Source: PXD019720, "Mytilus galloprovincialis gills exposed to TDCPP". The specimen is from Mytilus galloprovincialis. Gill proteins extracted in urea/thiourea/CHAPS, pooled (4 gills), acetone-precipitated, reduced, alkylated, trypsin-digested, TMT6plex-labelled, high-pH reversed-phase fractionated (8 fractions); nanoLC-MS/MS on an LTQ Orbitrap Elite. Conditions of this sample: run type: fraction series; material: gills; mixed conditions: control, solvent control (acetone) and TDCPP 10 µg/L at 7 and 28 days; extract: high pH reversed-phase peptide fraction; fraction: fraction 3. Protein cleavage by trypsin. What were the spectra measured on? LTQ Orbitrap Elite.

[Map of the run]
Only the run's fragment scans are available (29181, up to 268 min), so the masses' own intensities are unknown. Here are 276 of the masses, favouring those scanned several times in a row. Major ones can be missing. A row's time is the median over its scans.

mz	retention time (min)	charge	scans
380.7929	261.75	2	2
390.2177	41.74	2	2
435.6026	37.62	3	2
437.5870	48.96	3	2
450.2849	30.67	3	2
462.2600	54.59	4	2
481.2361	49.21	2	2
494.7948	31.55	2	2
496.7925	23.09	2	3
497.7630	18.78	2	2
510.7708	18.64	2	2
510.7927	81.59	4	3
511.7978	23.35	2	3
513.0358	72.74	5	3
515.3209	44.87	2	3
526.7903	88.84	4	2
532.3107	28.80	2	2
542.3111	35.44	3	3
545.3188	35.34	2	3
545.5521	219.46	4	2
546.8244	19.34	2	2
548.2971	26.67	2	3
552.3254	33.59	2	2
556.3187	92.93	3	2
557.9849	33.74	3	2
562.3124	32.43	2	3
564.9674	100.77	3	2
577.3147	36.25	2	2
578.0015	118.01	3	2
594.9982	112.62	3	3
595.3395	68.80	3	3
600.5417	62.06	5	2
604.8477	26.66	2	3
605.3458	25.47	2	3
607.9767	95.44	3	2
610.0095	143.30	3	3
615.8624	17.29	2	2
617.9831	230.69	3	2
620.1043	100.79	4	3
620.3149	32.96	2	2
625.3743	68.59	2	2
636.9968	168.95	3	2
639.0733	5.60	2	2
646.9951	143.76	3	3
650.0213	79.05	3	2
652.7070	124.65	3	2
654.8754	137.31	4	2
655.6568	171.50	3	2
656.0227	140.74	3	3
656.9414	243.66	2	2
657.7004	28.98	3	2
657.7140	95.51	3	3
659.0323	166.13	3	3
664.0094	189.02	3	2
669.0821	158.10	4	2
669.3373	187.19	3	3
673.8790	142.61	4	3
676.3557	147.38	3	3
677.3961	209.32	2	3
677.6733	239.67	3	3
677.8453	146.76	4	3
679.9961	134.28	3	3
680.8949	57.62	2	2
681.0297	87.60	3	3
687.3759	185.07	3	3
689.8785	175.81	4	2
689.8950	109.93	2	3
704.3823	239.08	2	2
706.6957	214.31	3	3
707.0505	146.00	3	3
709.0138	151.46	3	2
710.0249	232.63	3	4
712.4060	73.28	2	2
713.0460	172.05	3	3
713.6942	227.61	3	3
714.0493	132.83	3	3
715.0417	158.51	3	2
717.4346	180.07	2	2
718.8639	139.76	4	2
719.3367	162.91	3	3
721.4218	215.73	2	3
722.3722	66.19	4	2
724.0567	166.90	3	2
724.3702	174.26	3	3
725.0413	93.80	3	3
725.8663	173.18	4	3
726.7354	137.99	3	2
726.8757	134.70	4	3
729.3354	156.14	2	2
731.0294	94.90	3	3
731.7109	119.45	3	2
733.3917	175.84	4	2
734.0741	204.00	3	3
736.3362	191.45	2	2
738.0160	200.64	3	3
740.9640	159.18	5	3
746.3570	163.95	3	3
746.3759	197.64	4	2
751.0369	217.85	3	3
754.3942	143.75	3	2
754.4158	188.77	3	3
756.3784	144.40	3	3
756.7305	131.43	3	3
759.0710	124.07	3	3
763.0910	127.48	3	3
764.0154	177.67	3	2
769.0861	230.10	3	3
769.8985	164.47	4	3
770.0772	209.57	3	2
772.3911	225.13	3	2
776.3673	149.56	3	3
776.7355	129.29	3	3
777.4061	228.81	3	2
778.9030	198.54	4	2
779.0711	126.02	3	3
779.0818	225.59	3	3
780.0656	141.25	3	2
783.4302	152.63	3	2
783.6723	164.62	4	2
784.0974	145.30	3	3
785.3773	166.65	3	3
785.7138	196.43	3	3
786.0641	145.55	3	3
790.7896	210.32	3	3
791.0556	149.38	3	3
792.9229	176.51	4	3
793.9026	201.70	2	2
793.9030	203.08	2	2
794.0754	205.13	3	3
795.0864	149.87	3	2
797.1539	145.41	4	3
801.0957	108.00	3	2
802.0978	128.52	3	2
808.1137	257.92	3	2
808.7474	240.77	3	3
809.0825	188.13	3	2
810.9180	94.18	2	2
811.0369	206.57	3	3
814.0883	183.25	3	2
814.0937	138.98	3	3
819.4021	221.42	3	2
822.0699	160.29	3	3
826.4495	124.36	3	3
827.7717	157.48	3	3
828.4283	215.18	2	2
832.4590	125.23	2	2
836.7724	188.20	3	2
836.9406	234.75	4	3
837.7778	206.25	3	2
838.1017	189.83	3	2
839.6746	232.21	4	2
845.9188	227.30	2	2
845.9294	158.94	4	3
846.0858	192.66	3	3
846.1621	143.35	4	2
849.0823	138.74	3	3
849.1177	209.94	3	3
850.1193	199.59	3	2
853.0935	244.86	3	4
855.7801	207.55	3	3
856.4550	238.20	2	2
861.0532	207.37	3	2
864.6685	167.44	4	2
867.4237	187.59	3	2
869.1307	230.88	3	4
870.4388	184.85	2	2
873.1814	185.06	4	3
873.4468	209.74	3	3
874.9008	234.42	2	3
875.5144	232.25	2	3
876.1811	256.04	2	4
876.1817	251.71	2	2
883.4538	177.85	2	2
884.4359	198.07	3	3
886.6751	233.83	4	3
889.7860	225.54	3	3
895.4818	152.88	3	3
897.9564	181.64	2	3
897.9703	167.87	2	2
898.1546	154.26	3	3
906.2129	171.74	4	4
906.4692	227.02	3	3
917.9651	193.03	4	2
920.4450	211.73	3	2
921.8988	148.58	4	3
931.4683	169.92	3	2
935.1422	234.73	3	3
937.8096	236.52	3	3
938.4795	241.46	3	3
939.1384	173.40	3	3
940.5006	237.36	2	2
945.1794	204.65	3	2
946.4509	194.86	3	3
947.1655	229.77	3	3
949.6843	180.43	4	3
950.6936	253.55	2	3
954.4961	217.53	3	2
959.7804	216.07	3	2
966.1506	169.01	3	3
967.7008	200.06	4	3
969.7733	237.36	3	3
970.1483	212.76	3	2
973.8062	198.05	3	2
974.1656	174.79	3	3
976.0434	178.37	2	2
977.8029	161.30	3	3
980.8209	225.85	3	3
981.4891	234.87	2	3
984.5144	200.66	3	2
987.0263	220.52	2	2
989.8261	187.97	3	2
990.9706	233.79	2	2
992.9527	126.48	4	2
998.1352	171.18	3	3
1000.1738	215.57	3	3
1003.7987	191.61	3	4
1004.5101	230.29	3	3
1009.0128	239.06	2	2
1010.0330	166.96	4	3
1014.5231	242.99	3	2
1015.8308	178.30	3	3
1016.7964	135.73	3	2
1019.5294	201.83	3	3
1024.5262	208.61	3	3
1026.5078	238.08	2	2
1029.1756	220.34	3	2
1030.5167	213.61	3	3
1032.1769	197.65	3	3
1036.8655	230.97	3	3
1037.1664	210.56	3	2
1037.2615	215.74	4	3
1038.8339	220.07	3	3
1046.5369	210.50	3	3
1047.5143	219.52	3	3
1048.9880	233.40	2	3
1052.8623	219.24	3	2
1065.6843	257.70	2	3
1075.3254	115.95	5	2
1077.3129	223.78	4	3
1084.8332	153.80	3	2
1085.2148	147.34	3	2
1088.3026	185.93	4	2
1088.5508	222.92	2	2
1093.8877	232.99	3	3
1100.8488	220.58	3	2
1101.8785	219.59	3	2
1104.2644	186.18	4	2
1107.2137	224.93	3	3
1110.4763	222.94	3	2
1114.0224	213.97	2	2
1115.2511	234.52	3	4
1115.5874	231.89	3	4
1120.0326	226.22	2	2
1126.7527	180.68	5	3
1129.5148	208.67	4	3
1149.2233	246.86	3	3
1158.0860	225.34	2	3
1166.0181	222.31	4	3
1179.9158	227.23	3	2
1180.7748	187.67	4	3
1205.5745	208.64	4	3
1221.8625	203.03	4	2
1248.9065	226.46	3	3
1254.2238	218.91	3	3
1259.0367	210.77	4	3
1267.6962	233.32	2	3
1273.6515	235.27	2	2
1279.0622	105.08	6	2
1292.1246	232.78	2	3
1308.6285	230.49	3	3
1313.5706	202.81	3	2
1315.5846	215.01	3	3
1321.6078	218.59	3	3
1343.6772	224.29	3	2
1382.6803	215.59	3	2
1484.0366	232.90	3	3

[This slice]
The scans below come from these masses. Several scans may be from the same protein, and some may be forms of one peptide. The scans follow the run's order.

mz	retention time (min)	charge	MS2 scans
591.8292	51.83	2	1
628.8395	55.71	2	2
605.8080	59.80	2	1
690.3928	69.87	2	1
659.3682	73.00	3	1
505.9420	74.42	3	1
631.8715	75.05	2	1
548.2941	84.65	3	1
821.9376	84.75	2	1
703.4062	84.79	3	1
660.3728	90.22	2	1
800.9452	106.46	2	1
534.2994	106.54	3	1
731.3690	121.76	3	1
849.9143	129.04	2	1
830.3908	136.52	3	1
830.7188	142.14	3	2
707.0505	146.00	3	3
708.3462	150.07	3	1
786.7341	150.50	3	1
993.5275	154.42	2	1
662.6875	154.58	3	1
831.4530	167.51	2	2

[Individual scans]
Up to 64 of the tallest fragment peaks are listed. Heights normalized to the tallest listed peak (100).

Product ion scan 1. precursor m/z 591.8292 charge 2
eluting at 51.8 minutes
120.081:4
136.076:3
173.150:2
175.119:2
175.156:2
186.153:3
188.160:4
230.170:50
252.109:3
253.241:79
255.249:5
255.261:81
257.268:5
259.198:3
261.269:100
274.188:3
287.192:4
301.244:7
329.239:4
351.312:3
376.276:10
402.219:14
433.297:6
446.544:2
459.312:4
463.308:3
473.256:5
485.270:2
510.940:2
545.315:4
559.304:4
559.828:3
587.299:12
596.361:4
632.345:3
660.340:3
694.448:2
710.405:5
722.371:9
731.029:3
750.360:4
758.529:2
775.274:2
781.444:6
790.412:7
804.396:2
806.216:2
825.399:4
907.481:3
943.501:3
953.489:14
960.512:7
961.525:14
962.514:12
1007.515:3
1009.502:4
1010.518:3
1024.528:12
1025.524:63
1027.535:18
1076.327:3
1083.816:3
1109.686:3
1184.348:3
Fragment ions: y1 376.276 | y2 433.297 | y3 596.361 | y4 710.405 | y5 781.444 | b1 287.192 | b2 402.219 | b3 473.256 | b4 587.299 | b5 750.360 | a1 259.198 | a4 559.304 | a5 722.371 | imm(Y) 136.076 | intact tag 230.170
Proposed sequence: [+229.1629]-GDANYGK[+229.1629] (0.90)
Source protein: Metalloendopeptidase (MGAL_10B021822, A0A8B6HP21)

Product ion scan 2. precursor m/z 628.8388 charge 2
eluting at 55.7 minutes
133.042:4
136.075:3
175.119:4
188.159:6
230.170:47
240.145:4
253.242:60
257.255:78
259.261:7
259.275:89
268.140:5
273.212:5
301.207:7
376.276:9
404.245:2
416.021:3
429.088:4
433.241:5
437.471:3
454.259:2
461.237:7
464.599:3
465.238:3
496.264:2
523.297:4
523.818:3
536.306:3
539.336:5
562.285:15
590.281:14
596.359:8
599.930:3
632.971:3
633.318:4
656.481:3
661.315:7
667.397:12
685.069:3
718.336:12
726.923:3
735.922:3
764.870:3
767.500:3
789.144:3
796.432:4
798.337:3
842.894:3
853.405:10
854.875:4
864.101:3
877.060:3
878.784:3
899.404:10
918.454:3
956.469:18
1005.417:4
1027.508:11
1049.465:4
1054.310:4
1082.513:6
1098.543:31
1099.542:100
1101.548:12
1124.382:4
Fragment ions: y1 376.276 | y2 539.336 | y3 596.359 | y4 667.397 | y5 796.432 | y6 956.469 | b1 301.207 | b2 461.237 | b3 590.281 | b4 661.315 | b5 718.336 | a1 273.212 | a2 433.241 | a3 562.285 | a4 633.318 | imm(C(cam)) 133.042 | imm(Y) 136.075 | intact tag 230.170
Proposed sequence: [+229.1629]-AC[+57.0215]EAGYK[+229.1629] (0.99)
Source protein: Uncharacterized protein (MGAL_10B058600, A0A8B6F3H4)

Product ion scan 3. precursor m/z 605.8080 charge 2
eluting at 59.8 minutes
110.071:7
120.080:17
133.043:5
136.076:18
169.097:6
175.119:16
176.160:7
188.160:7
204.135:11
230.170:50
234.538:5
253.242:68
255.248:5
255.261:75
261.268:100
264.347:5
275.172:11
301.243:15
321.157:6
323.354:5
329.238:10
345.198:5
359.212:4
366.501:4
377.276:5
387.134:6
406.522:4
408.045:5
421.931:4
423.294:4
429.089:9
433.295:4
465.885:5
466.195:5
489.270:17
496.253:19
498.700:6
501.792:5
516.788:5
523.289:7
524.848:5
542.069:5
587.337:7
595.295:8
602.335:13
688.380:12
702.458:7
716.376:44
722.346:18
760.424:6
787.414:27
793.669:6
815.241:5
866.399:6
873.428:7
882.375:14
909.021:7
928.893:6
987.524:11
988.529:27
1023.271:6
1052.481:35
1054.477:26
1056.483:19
Fragment ions: y1 175.119 | y4 496.253 | y6 722.346 | y7 882.375 | b1 329.238 | b2 489.270 | b6 873.428 | y2-NH3 321.157 | a1 301.243 | imm(C(cam)) 133.043 | imm(Y) 136.076 | intact tag 230.170
Proposed sequence: [+229.1629]-VC[+57.0215]PETGYR (0.65)
Source protein: Uncharacterized protein (MGAL_10B029697, A0A8B6GZK4), if the peptide is right

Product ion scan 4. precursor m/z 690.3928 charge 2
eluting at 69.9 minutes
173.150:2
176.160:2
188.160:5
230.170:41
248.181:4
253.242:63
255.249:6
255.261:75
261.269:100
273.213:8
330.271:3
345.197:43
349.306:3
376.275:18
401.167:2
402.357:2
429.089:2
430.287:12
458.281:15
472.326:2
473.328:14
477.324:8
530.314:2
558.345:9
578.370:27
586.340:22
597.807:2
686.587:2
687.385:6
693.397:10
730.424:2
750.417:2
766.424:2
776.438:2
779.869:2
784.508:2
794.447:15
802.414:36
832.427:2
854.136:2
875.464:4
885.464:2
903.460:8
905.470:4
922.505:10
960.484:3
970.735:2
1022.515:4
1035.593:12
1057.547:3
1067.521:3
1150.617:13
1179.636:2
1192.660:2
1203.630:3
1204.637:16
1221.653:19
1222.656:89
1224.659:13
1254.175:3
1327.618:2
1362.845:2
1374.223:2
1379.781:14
Fragment ions: y1 376.275 | y2 477.324 | y3 578.370 | y4 693.397 | y5 794.447 | y6 922.505 | y7 1035.593 | b1 345.197 | b2 458.281 | b3 586.340 | b4 687.385 | b5 802.414 | b6 903.460 | y5-H2O 776.438 | y6-NH3 905.470 | a2 430.287 | a3 558.345 | a6 875.464 | parent 1379.781 | intact tag 230.170
Proposed sequence: [+229.1629]-DLQTDTTK[+229.1629] (0.99)
Source protein: Protocadherin Fat 4 (MGAL_10B050667, A0A8B6C553)

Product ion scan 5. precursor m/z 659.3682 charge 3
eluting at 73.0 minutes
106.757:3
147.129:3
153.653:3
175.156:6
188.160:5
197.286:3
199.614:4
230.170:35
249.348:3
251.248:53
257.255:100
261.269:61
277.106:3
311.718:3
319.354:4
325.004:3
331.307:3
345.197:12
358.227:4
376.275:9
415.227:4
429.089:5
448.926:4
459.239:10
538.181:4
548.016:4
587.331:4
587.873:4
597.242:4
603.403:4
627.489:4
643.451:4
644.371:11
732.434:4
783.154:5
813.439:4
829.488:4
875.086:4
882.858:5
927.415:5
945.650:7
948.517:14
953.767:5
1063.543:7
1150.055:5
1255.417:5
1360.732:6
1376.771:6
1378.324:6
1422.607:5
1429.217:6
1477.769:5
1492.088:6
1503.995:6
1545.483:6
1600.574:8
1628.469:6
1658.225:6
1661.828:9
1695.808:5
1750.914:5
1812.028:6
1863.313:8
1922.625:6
Fragment ions: y1 376.275 | y3 603.403 | y6 948.517 | y7 1063.543 | b1 345.197 | b2 459.239 | intact tag 230.170
Proposed sequence: [+229.1629]-DNPK[+229.1629]DSEENLK[+229.1629] (0.90)
Source protein: Metalloendopeptidase (MGAL_10B021822, A0A8B6HP21)

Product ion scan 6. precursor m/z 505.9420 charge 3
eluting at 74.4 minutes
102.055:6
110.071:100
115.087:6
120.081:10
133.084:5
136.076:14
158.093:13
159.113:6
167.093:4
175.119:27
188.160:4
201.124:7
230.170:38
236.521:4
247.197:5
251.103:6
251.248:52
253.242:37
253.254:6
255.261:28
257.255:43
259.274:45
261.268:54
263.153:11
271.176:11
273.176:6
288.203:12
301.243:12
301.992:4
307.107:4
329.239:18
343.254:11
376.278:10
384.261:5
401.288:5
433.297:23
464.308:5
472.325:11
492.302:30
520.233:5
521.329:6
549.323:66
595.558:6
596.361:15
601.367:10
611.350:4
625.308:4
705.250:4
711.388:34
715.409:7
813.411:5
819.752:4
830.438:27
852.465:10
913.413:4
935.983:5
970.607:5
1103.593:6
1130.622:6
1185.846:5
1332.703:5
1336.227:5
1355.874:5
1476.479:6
Fragment ions: y1 175.119 | y2 288.203 | y3 401.288 | y4 472.325 | y5 601.367 | y6 715.409 | y7 830.438 | b1 329.239 | b2 492.302 | b3 549.323 | y1-NH3 158.093 | y2-NH3 271.176 | y3-NH3 384.261 | y7-NH3 813.411 | a1 301.243 | a2 464.308 | a3 521.329 | imm(E) 102.055 | imm(H) 110.071 | imm(Y) 136.076 | intact tag 230.170
Proposed sequence: [+229.1629]-VYGHDNEALIR (0.99)
Source protein: EF-hand domain-containing protein (MGAL_10B052765, A0A8B6EQ50)

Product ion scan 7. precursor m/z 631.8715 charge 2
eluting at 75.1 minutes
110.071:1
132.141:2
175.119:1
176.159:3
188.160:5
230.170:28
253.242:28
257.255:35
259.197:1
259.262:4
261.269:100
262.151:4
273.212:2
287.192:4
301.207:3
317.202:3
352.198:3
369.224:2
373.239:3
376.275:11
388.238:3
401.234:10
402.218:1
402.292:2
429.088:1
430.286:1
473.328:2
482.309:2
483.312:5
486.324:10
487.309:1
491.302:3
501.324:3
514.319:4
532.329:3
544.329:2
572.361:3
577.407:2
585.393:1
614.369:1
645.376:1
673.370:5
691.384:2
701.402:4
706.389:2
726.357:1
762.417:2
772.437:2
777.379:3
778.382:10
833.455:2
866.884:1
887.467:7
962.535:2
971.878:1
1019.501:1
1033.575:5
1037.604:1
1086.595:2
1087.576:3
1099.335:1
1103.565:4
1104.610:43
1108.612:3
Fragment ions: y1 376.275 | y2 491.302 | y4 691.384 | y5 762.417 | y7 962.535 | b1 301.207 | b2 388.238 | b3 501.324 | b4 572.361 | b5 701.402 | b6 772.437 | b7 887.467 | y3-H2O 544.329 | y4-H2O 673.370 | b3-H2O 483.312 | a1 273.212 | a3 473.328 | intact tag 230.170
Proposed sequence: [+229.1629]-ASLAEADK[+229.1629] (0.90)
Source protein: H(+)-transporting two-sector ATPase (MGAL_10B024598, A0A8B6EUI4)

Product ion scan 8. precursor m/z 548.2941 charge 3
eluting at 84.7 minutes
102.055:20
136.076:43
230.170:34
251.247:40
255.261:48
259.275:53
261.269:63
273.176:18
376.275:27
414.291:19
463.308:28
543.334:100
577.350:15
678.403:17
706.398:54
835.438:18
Fragment ions: y1 376.275 | y2 463.308 | y3 577.350 | b2 414.291 | b3 543.334 | b4 706.398 | b5 835.438 | a4 678.403 | imm(E) 102.055 | imm(Y) 136.076 | intact tag 230.170
Proposed sequence: [+229.1629]-LAEYEGSSNSK[+229.1629] (0.99)
Source protein: Uncharacterized protein (MGAL_10B029697, A0A8B6GZK4)

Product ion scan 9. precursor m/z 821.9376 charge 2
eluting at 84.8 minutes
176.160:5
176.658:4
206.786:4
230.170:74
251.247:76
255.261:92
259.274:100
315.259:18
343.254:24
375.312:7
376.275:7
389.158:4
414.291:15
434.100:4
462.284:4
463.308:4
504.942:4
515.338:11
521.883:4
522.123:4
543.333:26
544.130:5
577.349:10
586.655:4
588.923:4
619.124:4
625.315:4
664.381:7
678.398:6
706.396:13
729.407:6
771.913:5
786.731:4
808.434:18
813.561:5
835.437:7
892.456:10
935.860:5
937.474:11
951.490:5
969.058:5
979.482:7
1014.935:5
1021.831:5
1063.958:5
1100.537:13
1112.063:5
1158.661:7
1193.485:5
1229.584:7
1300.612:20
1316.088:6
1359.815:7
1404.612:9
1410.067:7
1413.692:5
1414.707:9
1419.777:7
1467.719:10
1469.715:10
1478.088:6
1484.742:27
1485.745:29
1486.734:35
Same neutral mass as scan 8, at another charge and at about the same time. Recurring here: scan 8's b2, b3, b4, b5, y1, y2 and y3.
Fragment ions: y1 376.275 | y2 463.308 | y3 577.349 | y4 664.381 | y6 808.434 | y7 937.474 | y8 1100.537 | y9 1229.584 | y10 1300.612 | b1 343.254 | b2 414.291 | b3 543.333 | b4 706.396 | b5 835.437 | b6 892.456 | b7 979.482 | a1 315.259 | a3 515.338 | a4 678.398 | a7 951.490 | intact tag 230.170
Proposed sequence: [+229.1629]-LAEYEGSSNSK[+229.1629] (0.99)
Source protein: Uncharacterized protein (MGAL_10B029697, A0A8B6GZK4)

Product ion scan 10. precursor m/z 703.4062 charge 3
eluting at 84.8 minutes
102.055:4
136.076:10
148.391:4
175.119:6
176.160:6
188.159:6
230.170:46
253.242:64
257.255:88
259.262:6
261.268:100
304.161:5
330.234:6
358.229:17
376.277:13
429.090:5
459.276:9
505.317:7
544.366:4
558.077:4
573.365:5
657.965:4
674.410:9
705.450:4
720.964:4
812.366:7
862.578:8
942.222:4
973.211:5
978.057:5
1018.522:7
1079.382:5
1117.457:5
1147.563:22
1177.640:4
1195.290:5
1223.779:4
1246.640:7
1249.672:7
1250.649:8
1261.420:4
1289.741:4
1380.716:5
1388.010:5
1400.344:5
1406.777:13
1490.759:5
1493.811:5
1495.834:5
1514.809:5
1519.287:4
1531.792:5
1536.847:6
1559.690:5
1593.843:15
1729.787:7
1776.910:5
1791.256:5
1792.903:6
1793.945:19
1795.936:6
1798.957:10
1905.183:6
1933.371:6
Fragment ions: y1 376.277 | y2 505.317 | y3 862.578 | y9 1536.847 | b1 358.229 | b2 459.276 | b7 1018.522 | b8 1147.563 | b9 1246.640 | a1 330.234 | a3 544.366 | imm(E) 102.055 | intact tag 230.170
Proposed sequence: [+229.1629]-QTLSETEEVK[+229.1629]EK[+229.1629] (0.99)
Source protein: Band 7 domain-containing protein (MGAL_10B036319, A0A8B6CE87)

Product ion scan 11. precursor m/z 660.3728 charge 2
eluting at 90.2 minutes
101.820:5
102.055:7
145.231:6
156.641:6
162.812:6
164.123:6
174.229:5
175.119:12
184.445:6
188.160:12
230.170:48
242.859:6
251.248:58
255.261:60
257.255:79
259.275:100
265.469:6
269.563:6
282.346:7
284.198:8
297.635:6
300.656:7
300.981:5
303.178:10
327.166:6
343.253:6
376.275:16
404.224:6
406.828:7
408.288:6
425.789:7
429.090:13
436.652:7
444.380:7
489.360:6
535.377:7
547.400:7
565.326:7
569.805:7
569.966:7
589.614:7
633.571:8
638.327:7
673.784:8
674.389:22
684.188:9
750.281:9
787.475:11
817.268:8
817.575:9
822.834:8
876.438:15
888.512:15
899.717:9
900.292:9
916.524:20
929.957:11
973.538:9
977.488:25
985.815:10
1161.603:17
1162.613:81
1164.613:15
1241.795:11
Fragment ions: y1 175.119 | y2 303.178 | y3 404.224 | y7 876.438 | y8 977.488 | b1 343.253 | b4 674.389 | b5 787.475 | b6 916.524 | imm(E) 102.055 | intact tag 230.170
Proposed sequence: [+229.1629]-LTTELETQR (0.90)
Source protein: Uncharacterized protein (MGAL_10B026829, A0A8B6HMS4)

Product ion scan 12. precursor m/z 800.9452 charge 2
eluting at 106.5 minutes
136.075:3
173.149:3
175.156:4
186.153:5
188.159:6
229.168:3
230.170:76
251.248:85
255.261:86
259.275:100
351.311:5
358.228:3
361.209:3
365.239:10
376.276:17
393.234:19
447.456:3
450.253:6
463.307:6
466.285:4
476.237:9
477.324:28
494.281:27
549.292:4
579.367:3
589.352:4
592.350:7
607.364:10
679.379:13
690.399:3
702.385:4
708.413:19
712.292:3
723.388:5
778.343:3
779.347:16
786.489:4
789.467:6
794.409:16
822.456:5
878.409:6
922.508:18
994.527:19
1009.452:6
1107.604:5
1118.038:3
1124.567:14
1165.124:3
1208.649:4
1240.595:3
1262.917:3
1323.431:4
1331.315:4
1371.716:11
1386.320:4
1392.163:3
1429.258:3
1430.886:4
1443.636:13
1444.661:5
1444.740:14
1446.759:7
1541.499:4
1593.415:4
Fragment ions: y1 376.276 | y2 477.324 | y3 592.350 | y4 679.379 | y5 794.409 | y7 994.527 | y8 1107.604 | y9 1208.649 | b1 393.234 | b2 494.281 | b3 607.364 | b4 708.413 | b6 922.508 | b8 1124.567 | b3-H2O 589.352 | b4-H2O 690.399 | b5-H2O 789.467 | a1 365.239 | a2 466.285 | a3 579.367 | imm(Y) 136.075 | intact tag 230.170
Proposed sequence: [+229.1629]-YTITVDSDTK[+229.1629] (0.99)
Source protein: Uncharacterized protein (MGAL_10B077548, A0A8B6G9E9)

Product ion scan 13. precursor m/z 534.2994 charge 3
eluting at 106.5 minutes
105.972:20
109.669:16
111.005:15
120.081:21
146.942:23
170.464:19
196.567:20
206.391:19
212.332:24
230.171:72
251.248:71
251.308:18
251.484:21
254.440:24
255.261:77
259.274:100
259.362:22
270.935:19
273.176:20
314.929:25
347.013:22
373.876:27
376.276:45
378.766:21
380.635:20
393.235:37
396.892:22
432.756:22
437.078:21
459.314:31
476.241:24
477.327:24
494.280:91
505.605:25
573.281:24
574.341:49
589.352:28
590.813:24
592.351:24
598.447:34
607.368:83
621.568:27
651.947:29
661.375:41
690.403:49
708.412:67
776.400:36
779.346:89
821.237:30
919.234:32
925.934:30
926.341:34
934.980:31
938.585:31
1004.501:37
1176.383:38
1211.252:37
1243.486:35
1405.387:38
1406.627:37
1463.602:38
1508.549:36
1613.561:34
The same neutral mass as scan 12, at another charge and at about the same time. The peaks in common include that scan's b1, b2, b3, b4, y1, y2 and y3.
Fragment ions: y1 376.276 | y2 477.327 | y3 592.351 | b1 393.235 | b2 494.280 | b3 607.368 | b4 708.412 | y2-H2O 459.314 | y3-H2O 574.341 | y4-H2O 661.375 | y5-H2O 776.400 | b3-H2O 589.352 | b4-H2O 690.403 | intact tag 230.171
Proposed sequence: [+229.1629]-YTITVDSDTK[+229.1629] (0.99)
Source protein: Uncharacterized protein (MGAL_10B077548, A0A8B6G9E9)

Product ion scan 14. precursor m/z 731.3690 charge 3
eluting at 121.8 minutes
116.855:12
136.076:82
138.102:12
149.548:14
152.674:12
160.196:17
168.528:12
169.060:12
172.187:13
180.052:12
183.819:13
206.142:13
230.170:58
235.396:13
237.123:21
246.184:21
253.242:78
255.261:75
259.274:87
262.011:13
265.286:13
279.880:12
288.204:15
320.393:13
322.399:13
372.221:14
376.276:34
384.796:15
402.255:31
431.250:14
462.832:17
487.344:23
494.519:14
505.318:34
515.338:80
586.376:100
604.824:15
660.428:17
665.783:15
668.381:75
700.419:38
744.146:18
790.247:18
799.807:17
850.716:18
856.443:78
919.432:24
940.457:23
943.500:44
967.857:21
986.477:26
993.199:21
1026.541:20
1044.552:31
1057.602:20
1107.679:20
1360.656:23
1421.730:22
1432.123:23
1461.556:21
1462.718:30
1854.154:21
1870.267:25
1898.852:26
Fragment ions: y1 376.276 | y2 505.318 | y3 668.381 | y5 856.443 | b2 402.255 | b3 515.338 | b4 586.376 | b5 700.419 | b7 943.500 | b8 1044.552 | b8-H2O 1026.541 | a3 487.344 | imm(Y) 136.076 | intact tag 230.170
Proposed sequence: [+229.1629]-ATLANQDTYEGMYEK[+229.1629] (0.99)
Source protein: Radial spoke head 1 homolog (MGAL_10B001811, A0A8B6D4J4)

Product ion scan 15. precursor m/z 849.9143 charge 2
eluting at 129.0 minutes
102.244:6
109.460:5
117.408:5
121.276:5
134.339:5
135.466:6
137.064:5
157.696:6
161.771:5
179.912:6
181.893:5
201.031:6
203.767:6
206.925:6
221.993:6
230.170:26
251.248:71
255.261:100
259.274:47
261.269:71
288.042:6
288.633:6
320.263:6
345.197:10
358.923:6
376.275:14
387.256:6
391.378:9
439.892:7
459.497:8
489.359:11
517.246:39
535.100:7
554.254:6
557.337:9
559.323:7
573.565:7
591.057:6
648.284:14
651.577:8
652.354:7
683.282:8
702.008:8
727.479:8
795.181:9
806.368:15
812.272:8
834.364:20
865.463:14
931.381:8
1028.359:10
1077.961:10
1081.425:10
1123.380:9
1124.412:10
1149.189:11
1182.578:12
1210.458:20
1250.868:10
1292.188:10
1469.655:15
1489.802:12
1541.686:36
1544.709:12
Fragment ions: y1 376.275 | y2 489.359 | y5 865.463 | y7 1182.578 | b1 345.197 | b3 517.246 | b4 648.284 | b5 834.364 | b7 1081.425 | b8 1210.458 | a5 806.368 | intact tag 230.170
Proposed sequence: [+229.1629]-DGDMWSC[+57.0215]EIK[+229.1629] (0.99)
Source protein: Uncharacterized protein (MGAL_10B077548, A0A8B6G9E9)

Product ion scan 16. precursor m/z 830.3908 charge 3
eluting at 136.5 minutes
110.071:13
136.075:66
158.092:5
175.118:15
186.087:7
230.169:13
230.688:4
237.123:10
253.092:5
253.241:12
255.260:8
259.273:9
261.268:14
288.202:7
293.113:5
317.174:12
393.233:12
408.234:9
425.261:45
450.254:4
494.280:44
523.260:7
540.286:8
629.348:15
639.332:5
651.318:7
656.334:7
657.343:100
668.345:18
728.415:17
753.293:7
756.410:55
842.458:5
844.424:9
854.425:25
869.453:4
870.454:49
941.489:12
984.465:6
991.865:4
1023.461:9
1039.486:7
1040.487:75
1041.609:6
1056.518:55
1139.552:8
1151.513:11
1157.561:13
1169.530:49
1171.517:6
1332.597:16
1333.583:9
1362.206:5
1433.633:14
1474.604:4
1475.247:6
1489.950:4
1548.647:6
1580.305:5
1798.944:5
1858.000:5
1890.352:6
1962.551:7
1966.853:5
Fragment ions: y1 175.118 | y2 288.202 | y3 425.261 | y4 540.286 | y5 668.345 | y6 854.425 | y8 1040.487 | y9 1169.530 | y10 1332.597 | y11 1433.633 | b1 393.233 | b2 494.280 | b3 657.343 | b4 756.410 | b5 870.454 | b6 941.489 | b7 1056.518 | b8 1157.561 | y1-NH3 158.092 | y3-NH3 408.234 | y4-NH3 523.260 | y5-NH3 651.318 | y8-NH3 1023.461 | y9-H2O 1151.513 | b3-H2O 639.332 | b7-NH3 1039.486 | b8-H2O 1139.552 | a3 629.348 | a4 728.415 | a5 842.458 | int(NA) 186.087 | int(DH) 253.092 | int(YE) 293.113 | imm(H) 110.071 | imm(Y) 136.075 | intact tag 230.169
Proposed sequence: [+229.1629]-YTYVNADTYEGEWQDHLR (0.99)
Source protein: Radial spoke head 1 homolog (MGAL_10B001811, A0A8B6D4J4)

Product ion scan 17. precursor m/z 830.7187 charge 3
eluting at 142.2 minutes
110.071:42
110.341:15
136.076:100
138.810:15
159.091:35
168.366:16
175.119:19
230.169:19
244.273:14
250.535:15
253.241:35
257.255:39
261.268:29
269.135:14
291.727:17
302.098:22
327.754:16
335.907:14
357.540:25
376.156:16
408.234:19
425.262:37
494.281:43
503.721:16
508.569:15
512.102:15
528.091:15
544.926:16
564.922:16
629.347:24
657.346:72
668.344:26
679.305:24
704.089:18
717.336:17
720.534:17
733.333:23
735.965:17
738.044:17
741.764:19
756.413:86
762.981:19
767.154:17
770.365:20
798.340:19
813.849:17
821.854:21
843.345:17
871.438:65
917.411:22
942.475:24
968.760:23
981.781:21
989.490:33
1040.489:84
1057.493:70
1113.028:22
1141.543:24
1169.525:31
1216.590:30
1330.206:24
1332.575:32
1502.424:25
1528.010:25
Relative to scan 16, the neutral mass is about 0.98 Da heavier. Shared peaks include scan 16's b3, b4, y1, y3, y5, y8, y9 and y10. Moved by the same mass: that scan's b5 to 871.438, b6 to 942.475, b7 to 1057.493.
Fragment ions: y1 175.119 | y3 425.262 | y5 668.344 | y8 1040.489 | y9 1169.525 | y10 1332.575 | y11^2+ 717.336 | y15^2+ 917.411 | b2 494.281 | b3 657.346 | b4 756.413 | b5 871.438 | b6 942.475 | b7 1057.493 | y3-NH3 408.234 | a3 629.347 | int(N[+0.9840]AD) 302.098 | imm(H) 110.071 | imm(Y) 136.076 | imm(W) 159.091 | intact tag 230.169
Proposed sequence: [+229.1629]-YTYVN[+0.9840]ADTYEGEWQDHLR (0.99)
Source protein: Radial spoke head 1 homolog (MGAL_10B001811, A0A8B6D4J4)

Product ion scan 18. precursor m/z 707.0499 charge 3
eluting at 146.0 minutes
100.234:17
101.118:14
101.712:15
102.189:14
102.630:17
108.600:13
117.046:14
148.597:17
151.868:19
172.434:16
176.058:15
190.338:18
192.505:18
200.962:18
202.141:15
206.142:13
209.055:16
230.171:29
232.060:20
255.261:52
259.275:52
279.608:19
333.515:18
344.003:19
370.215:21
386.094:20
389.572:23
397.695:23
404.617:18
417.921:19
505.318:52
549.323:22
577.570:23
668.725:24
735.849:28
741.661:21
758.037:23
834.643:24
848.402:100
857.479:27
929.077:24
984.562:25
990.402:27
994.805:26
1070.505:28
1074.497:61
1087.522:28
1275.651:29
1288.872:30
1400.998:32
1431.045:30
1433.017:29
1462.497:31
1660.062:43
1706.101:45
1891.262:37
Fragment ions: y2 505.318 | b6 848.402 | b8 1074.497 | intact tag 230.171
Proposed sequence: [+229.1629]-SMVGEDPELVSQIEK[+229.1629] (0.60)
Source protein: Peroxin-19 (MGAL_10B053591, A0A8B6D3K4), if the peptide is right

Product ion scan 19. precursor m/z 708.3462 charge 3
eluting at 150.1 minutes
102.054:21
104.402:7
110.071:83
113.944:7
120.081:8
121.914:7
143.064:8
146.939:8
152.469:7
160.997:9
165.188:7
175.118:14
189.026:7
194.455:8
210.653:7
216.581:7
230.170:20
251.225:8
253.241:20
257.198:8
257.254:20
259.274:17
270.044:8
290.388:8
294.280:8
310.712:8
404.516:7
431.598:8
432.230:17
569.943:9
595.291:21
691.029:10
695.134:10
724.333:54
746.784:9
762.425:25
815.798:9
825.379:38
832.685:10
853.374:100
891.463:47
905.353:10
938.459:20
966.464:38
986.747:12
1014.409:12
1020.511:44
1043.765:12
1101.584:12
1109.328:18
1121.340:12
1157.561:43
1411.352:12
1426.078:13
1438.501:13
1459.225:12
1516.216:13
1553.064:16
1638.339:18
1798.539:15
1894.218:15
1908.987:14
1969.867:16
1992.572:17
Fragment ions: y1 175.118 | y6 762.425 | y7 891.463 | y8 1020.511 | y9 1157.561 | b2 432.230 | b3 595.291 | b4 724.333 | b5 853.374 | b6 966.464 | a5 825.379 | a6 938.459 | imm(E) 102.054 | imm(H) 110.071 | imm(F) 120.081 | intact tag 230.170
Proposed sequence: [+229.1629]-SDYEELHEELQQAFR (0.99)
Source protein: H(+)-transporting two-sector ATPase (MGAL_10B024598, A0A8B6EUI4)

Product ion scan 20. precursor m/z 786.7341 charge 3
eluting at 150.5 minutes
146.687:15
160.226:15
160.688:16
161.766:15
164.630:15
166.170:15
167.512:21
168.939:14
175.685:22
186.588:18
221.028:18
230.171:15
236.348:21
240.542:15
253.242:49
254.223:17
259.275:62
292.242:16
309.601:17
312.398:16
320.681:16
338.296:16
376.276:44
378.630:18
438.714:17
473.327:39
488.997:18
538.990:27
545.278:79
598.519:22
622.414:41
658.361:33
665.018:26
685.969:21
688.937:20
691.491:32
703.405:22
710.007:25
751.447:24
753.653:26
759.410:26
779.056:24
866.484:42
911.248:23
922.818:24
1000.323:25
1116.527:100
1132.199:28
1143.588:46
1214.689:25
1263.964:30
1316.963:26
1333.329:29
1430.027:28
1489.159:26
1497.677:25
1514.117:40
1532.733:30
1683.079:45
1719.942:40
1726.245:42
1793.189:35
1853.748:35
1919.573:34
Fragment ions: y1 376.276 | y3 622.414 | y4 751.447 | y5 866.484 | y7 1143.588 | b3 545.278 | b4 658.361 | b5 759.410 | b9 1116.527 | intact tag 230.171
Proposed sequence: [+229.1629]-EADITGDGQVNYDEFVK[+229.1629] (0.99)
Source protein: Sulfhydryl light chain (MGAL_10B078949, A0A8B6DJX5)

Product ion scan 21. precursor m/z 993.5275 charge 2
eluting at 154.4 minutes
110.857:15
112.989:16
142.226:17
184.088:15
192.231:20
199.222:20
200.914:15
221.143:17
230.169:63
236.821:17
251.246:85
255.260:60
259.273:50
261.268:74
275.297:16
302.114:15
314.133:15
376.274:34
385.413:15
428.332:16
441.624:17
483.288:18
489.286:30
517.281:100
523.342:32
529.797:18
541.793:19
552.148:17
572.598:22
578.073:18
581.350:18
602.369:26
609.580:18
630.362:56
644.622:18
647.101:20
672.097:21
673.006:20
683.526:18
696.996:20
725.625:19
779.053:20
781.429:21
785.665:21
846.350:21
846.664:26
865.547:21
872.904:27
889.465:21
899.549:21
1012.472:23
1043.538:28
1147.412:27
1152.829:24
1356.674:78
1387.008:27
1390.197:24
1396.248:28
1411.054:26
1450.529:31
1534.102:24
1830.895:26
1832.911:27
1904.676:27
Fragment ions: y1 376.274 | y2 523.342 | y4 781.429 | y9 1356.674 | b3 517.281 | b4 630.362 | a3 489.286 | a4 602.369 | intact tag 230.169
Proposed sequence: [+229.1629]-ASEIPSEYVEEFK[+229.1629] (0.90)
Source protein: Uncharacterized protein (MGAL_10B077548, A0A8B6G9E9)

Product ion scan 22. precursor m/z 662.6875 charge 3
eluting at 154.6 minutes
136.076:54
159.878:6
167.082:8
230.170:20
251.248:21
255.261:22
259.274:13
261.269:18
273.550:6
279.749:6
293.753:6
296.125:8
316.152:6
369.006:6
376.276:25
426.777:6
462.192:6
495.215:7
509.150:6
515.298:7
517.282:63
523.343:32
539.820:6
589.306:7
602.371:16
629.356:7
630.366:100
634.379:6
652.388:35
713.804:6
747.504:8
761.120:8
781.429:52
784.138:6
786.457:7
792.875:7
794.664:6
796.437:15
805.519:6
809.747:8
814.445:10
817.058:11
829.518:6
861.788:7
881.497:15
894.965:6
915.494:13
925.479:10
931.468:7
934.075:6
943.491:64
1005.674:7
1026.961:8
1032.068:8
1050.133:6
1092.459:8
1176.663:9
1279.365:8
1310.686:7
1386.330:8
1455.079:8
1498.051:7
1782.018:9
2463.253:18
Same neutral mass as scan 21, in a different charge state and at about the same time. Recurring here: that scan's b3, b4, y1, y2 and y4.
Fragment ions: y1 376.276 | y2 523.343 | y3 652.388 | y4 781.429 | b3 517.282 | b4 630.366 | b6 814.445 | b7 943.491 | y3-H2O 634.379 | b6-H2O 796.437 | b7-H2O 925.479 | a4 602.371 | a6 786.457 | a7 915.494 | imm(Y) 136.076 | intact tag 230.170
Proposed sequence: [+229.1629]-ASEIPSEYVEEFK[+229.1629] (0.99)
Source protein: Uncharacterized protein (MGAL_10B077548, A0A8B6G9E9)

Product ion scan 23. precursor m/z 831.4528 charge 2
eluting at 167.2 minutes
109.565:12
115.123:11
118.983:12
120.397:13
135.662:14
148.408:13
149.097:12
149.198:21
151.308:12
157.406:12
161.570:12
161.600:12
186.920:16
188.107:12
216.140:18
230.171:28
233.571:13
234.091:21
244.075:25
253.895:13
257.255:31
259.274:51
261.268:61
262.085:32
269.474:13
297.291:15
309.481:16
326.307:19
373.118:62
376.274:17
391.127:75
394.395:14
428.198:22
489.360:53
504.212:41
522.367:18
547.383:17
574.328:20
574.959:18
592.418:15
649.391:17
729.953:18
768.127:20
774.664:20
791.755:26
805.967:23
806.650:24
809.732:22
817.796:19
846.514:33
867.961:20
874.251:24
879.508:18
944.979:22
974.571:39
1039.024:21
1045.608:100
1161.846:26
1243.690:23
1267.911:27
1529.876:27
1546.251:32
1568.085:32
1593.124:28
Fragment ions: y1 376.274 | y2 489.360 | y5 846.514 | y6 974.571 | y7 1045.608 | b2 262.085 | b3 391.127 | b4 504.212 | b2-H2O 244.075 | b3-H2O 373.118 | a2 234.091 | intact tag 230.171
Proposed sequence: C[+57.0215]TELIAQLEDLK[+229.1629] (0.99)
Source protein: Uncharacterized protein (MGAL_10B079030, A0A8B6FLN9)

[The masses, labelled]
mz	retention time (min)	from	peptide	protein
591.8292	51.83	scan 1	[+229.1629]-GDANYGK[+229.1629]	Metalloendopeptidase (A0A8B6HP21)
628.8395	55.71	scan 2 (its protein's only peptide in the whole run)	[+229.1629]-AC[+57.0215]EAGYK[+229.1629]	Uncharacterized protein (A0A8B6F3H4) (rests on one peptide)
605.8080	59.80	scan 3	[+229.1629]-VC[+57.0215]PETGYR (uncertain)	Uncharacterized protein (A0A8B6GZK4), if the peptide is right
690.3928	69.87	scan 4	[+229.1629]-DLQTDTTK[+229.1629]	Protocadherin Fat 4 (A0A8B6C553)
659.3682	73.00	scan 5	[+229.1629]-DNPK[+229.1629]DSEENLK[+229.1629]	Metalloendopeptidase (A0A8B6HP21)
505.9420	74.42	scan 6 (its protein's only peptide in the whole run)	[+229.1629]-VYGHDNEALIR	EF-hand domain-containing protein (A0A8B6EQ50) (rests on one peptide)
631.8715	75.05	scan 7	[+229.1629]-ASLAEADK[+229.1629]	H(+)-transporting two-sector ATPase (A0A8B6EUI4)
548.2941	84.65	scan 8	[+229.1629]-LAEYEGSSNSK[+229.1629]	Uncharacterized protein (A0A8B6GZK4)
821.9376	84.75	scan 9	[+229.1629]-LAEYEGSSNSK[+229.1629]	Uncharacterized protein (A0A8B6GZK4)
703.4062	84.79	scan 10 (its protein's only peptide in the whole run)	[+229.1629]-QTLSETEEVK[+229.1629]EK[+229.1629]	Band 7 domain-containing protein (A0A8B6CE87) (rests on one peptide)
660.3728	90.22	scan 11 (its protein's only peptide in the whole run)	[+229.1629]-LTTELETQR	Uncharacterized protein (A0A8B6HMS4) (rests on one peptide)
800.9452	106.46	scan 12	[+229.1629]-YTITVDSDTK[+229.1629]	Uncharacterized protein (A0A8B6G9E9)
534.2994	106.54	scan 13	[+229.1629]-YTITVDSDTK[+229.1629]	Uncharacterized protein (A0A8B6G9E9)
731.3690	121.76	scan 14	[+229.1629]-ATLANQDTYEGMYEK[+229.1629]	Radial spoke head 1 homolog (A0A8B6D4J4)
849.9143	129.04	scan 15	[+229.1629]-DGDMWSC[+57.0215]EIK[+229.1629]	Uncharacterized protein (A0A8B6G9E9)
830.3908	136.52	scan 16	[+229.1629]-YTYVNADTYEGEWQDHLR	Radial spoke head 1 homolog (A0A8B6D4J4)
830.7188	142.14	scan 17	[+229.1629]-YTYVN[+0.9840]ADTYEGEWQDHLR	Radial spoke head 1 homolog (A0A8B6D4J4)
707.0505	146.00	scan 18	[+229.1629]-SMVGEDPELVSQIEK[+229.1629] (uncertain)	Peroxin-19 (A0A8B6D3K4), if the peptide is right
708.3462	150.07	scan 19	[+229.1629]-SDYEELHEELQQAFR	H(+)-transporting two-sector ATPase (A0A8B6EUI4)
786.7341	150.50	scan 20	[+229.1629]-EADITGDGQVNYDEFVK[+229.1629]	Sulfhydryl light chain (A0A8B6DJX5)
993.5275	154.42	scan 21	[+229.1629]-ASEIPSEYVEEFK[+229.1629]	Uncharacterized protein (A0A8B6G9E9)
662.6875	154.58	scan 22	[+229.1629]-ASEIPSEYVEEFK[+229.1629]	Uncharacterized protein (A0A8B6G9E9)
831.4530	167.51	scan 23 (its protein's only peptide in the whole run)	C[+57.0215]TELIAQLEDLK[+229.1629]	Uncharacterized protein (A0A8B6FLN9) (rests on one peptide)

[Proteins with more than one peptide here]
- Scans 1 and 5: 2 peptides of Metalloendopeptidase (MGAL_10B021822, A0A8B6HP21). These scans cover residues 59-69 and 281-287 of its 1432 residues.
- Scans 7 and 19: 2 peptides of H(+)-transporting two-sector ATPase (MGAL_10B024598, A0A8B6EUI4). These scans cover residues 505-512 and 605-619 of its 623 residues.
- Scans 12, 13, 15, 21 and 22: 3 peptides of Uncharacterized protein (MGAL_10B077548, A0A8B6G9E9). These scans cover residues 24-36, 47-56 and 85-94 of its 122 residues.
- Scans 14, 16 and 17: 2 peptides of Radial spoke head 1 homolog (MGAL_10B001811, A0A8B6D4J4). These scans cover residues 36-50 and 105-122 of its 307 residues.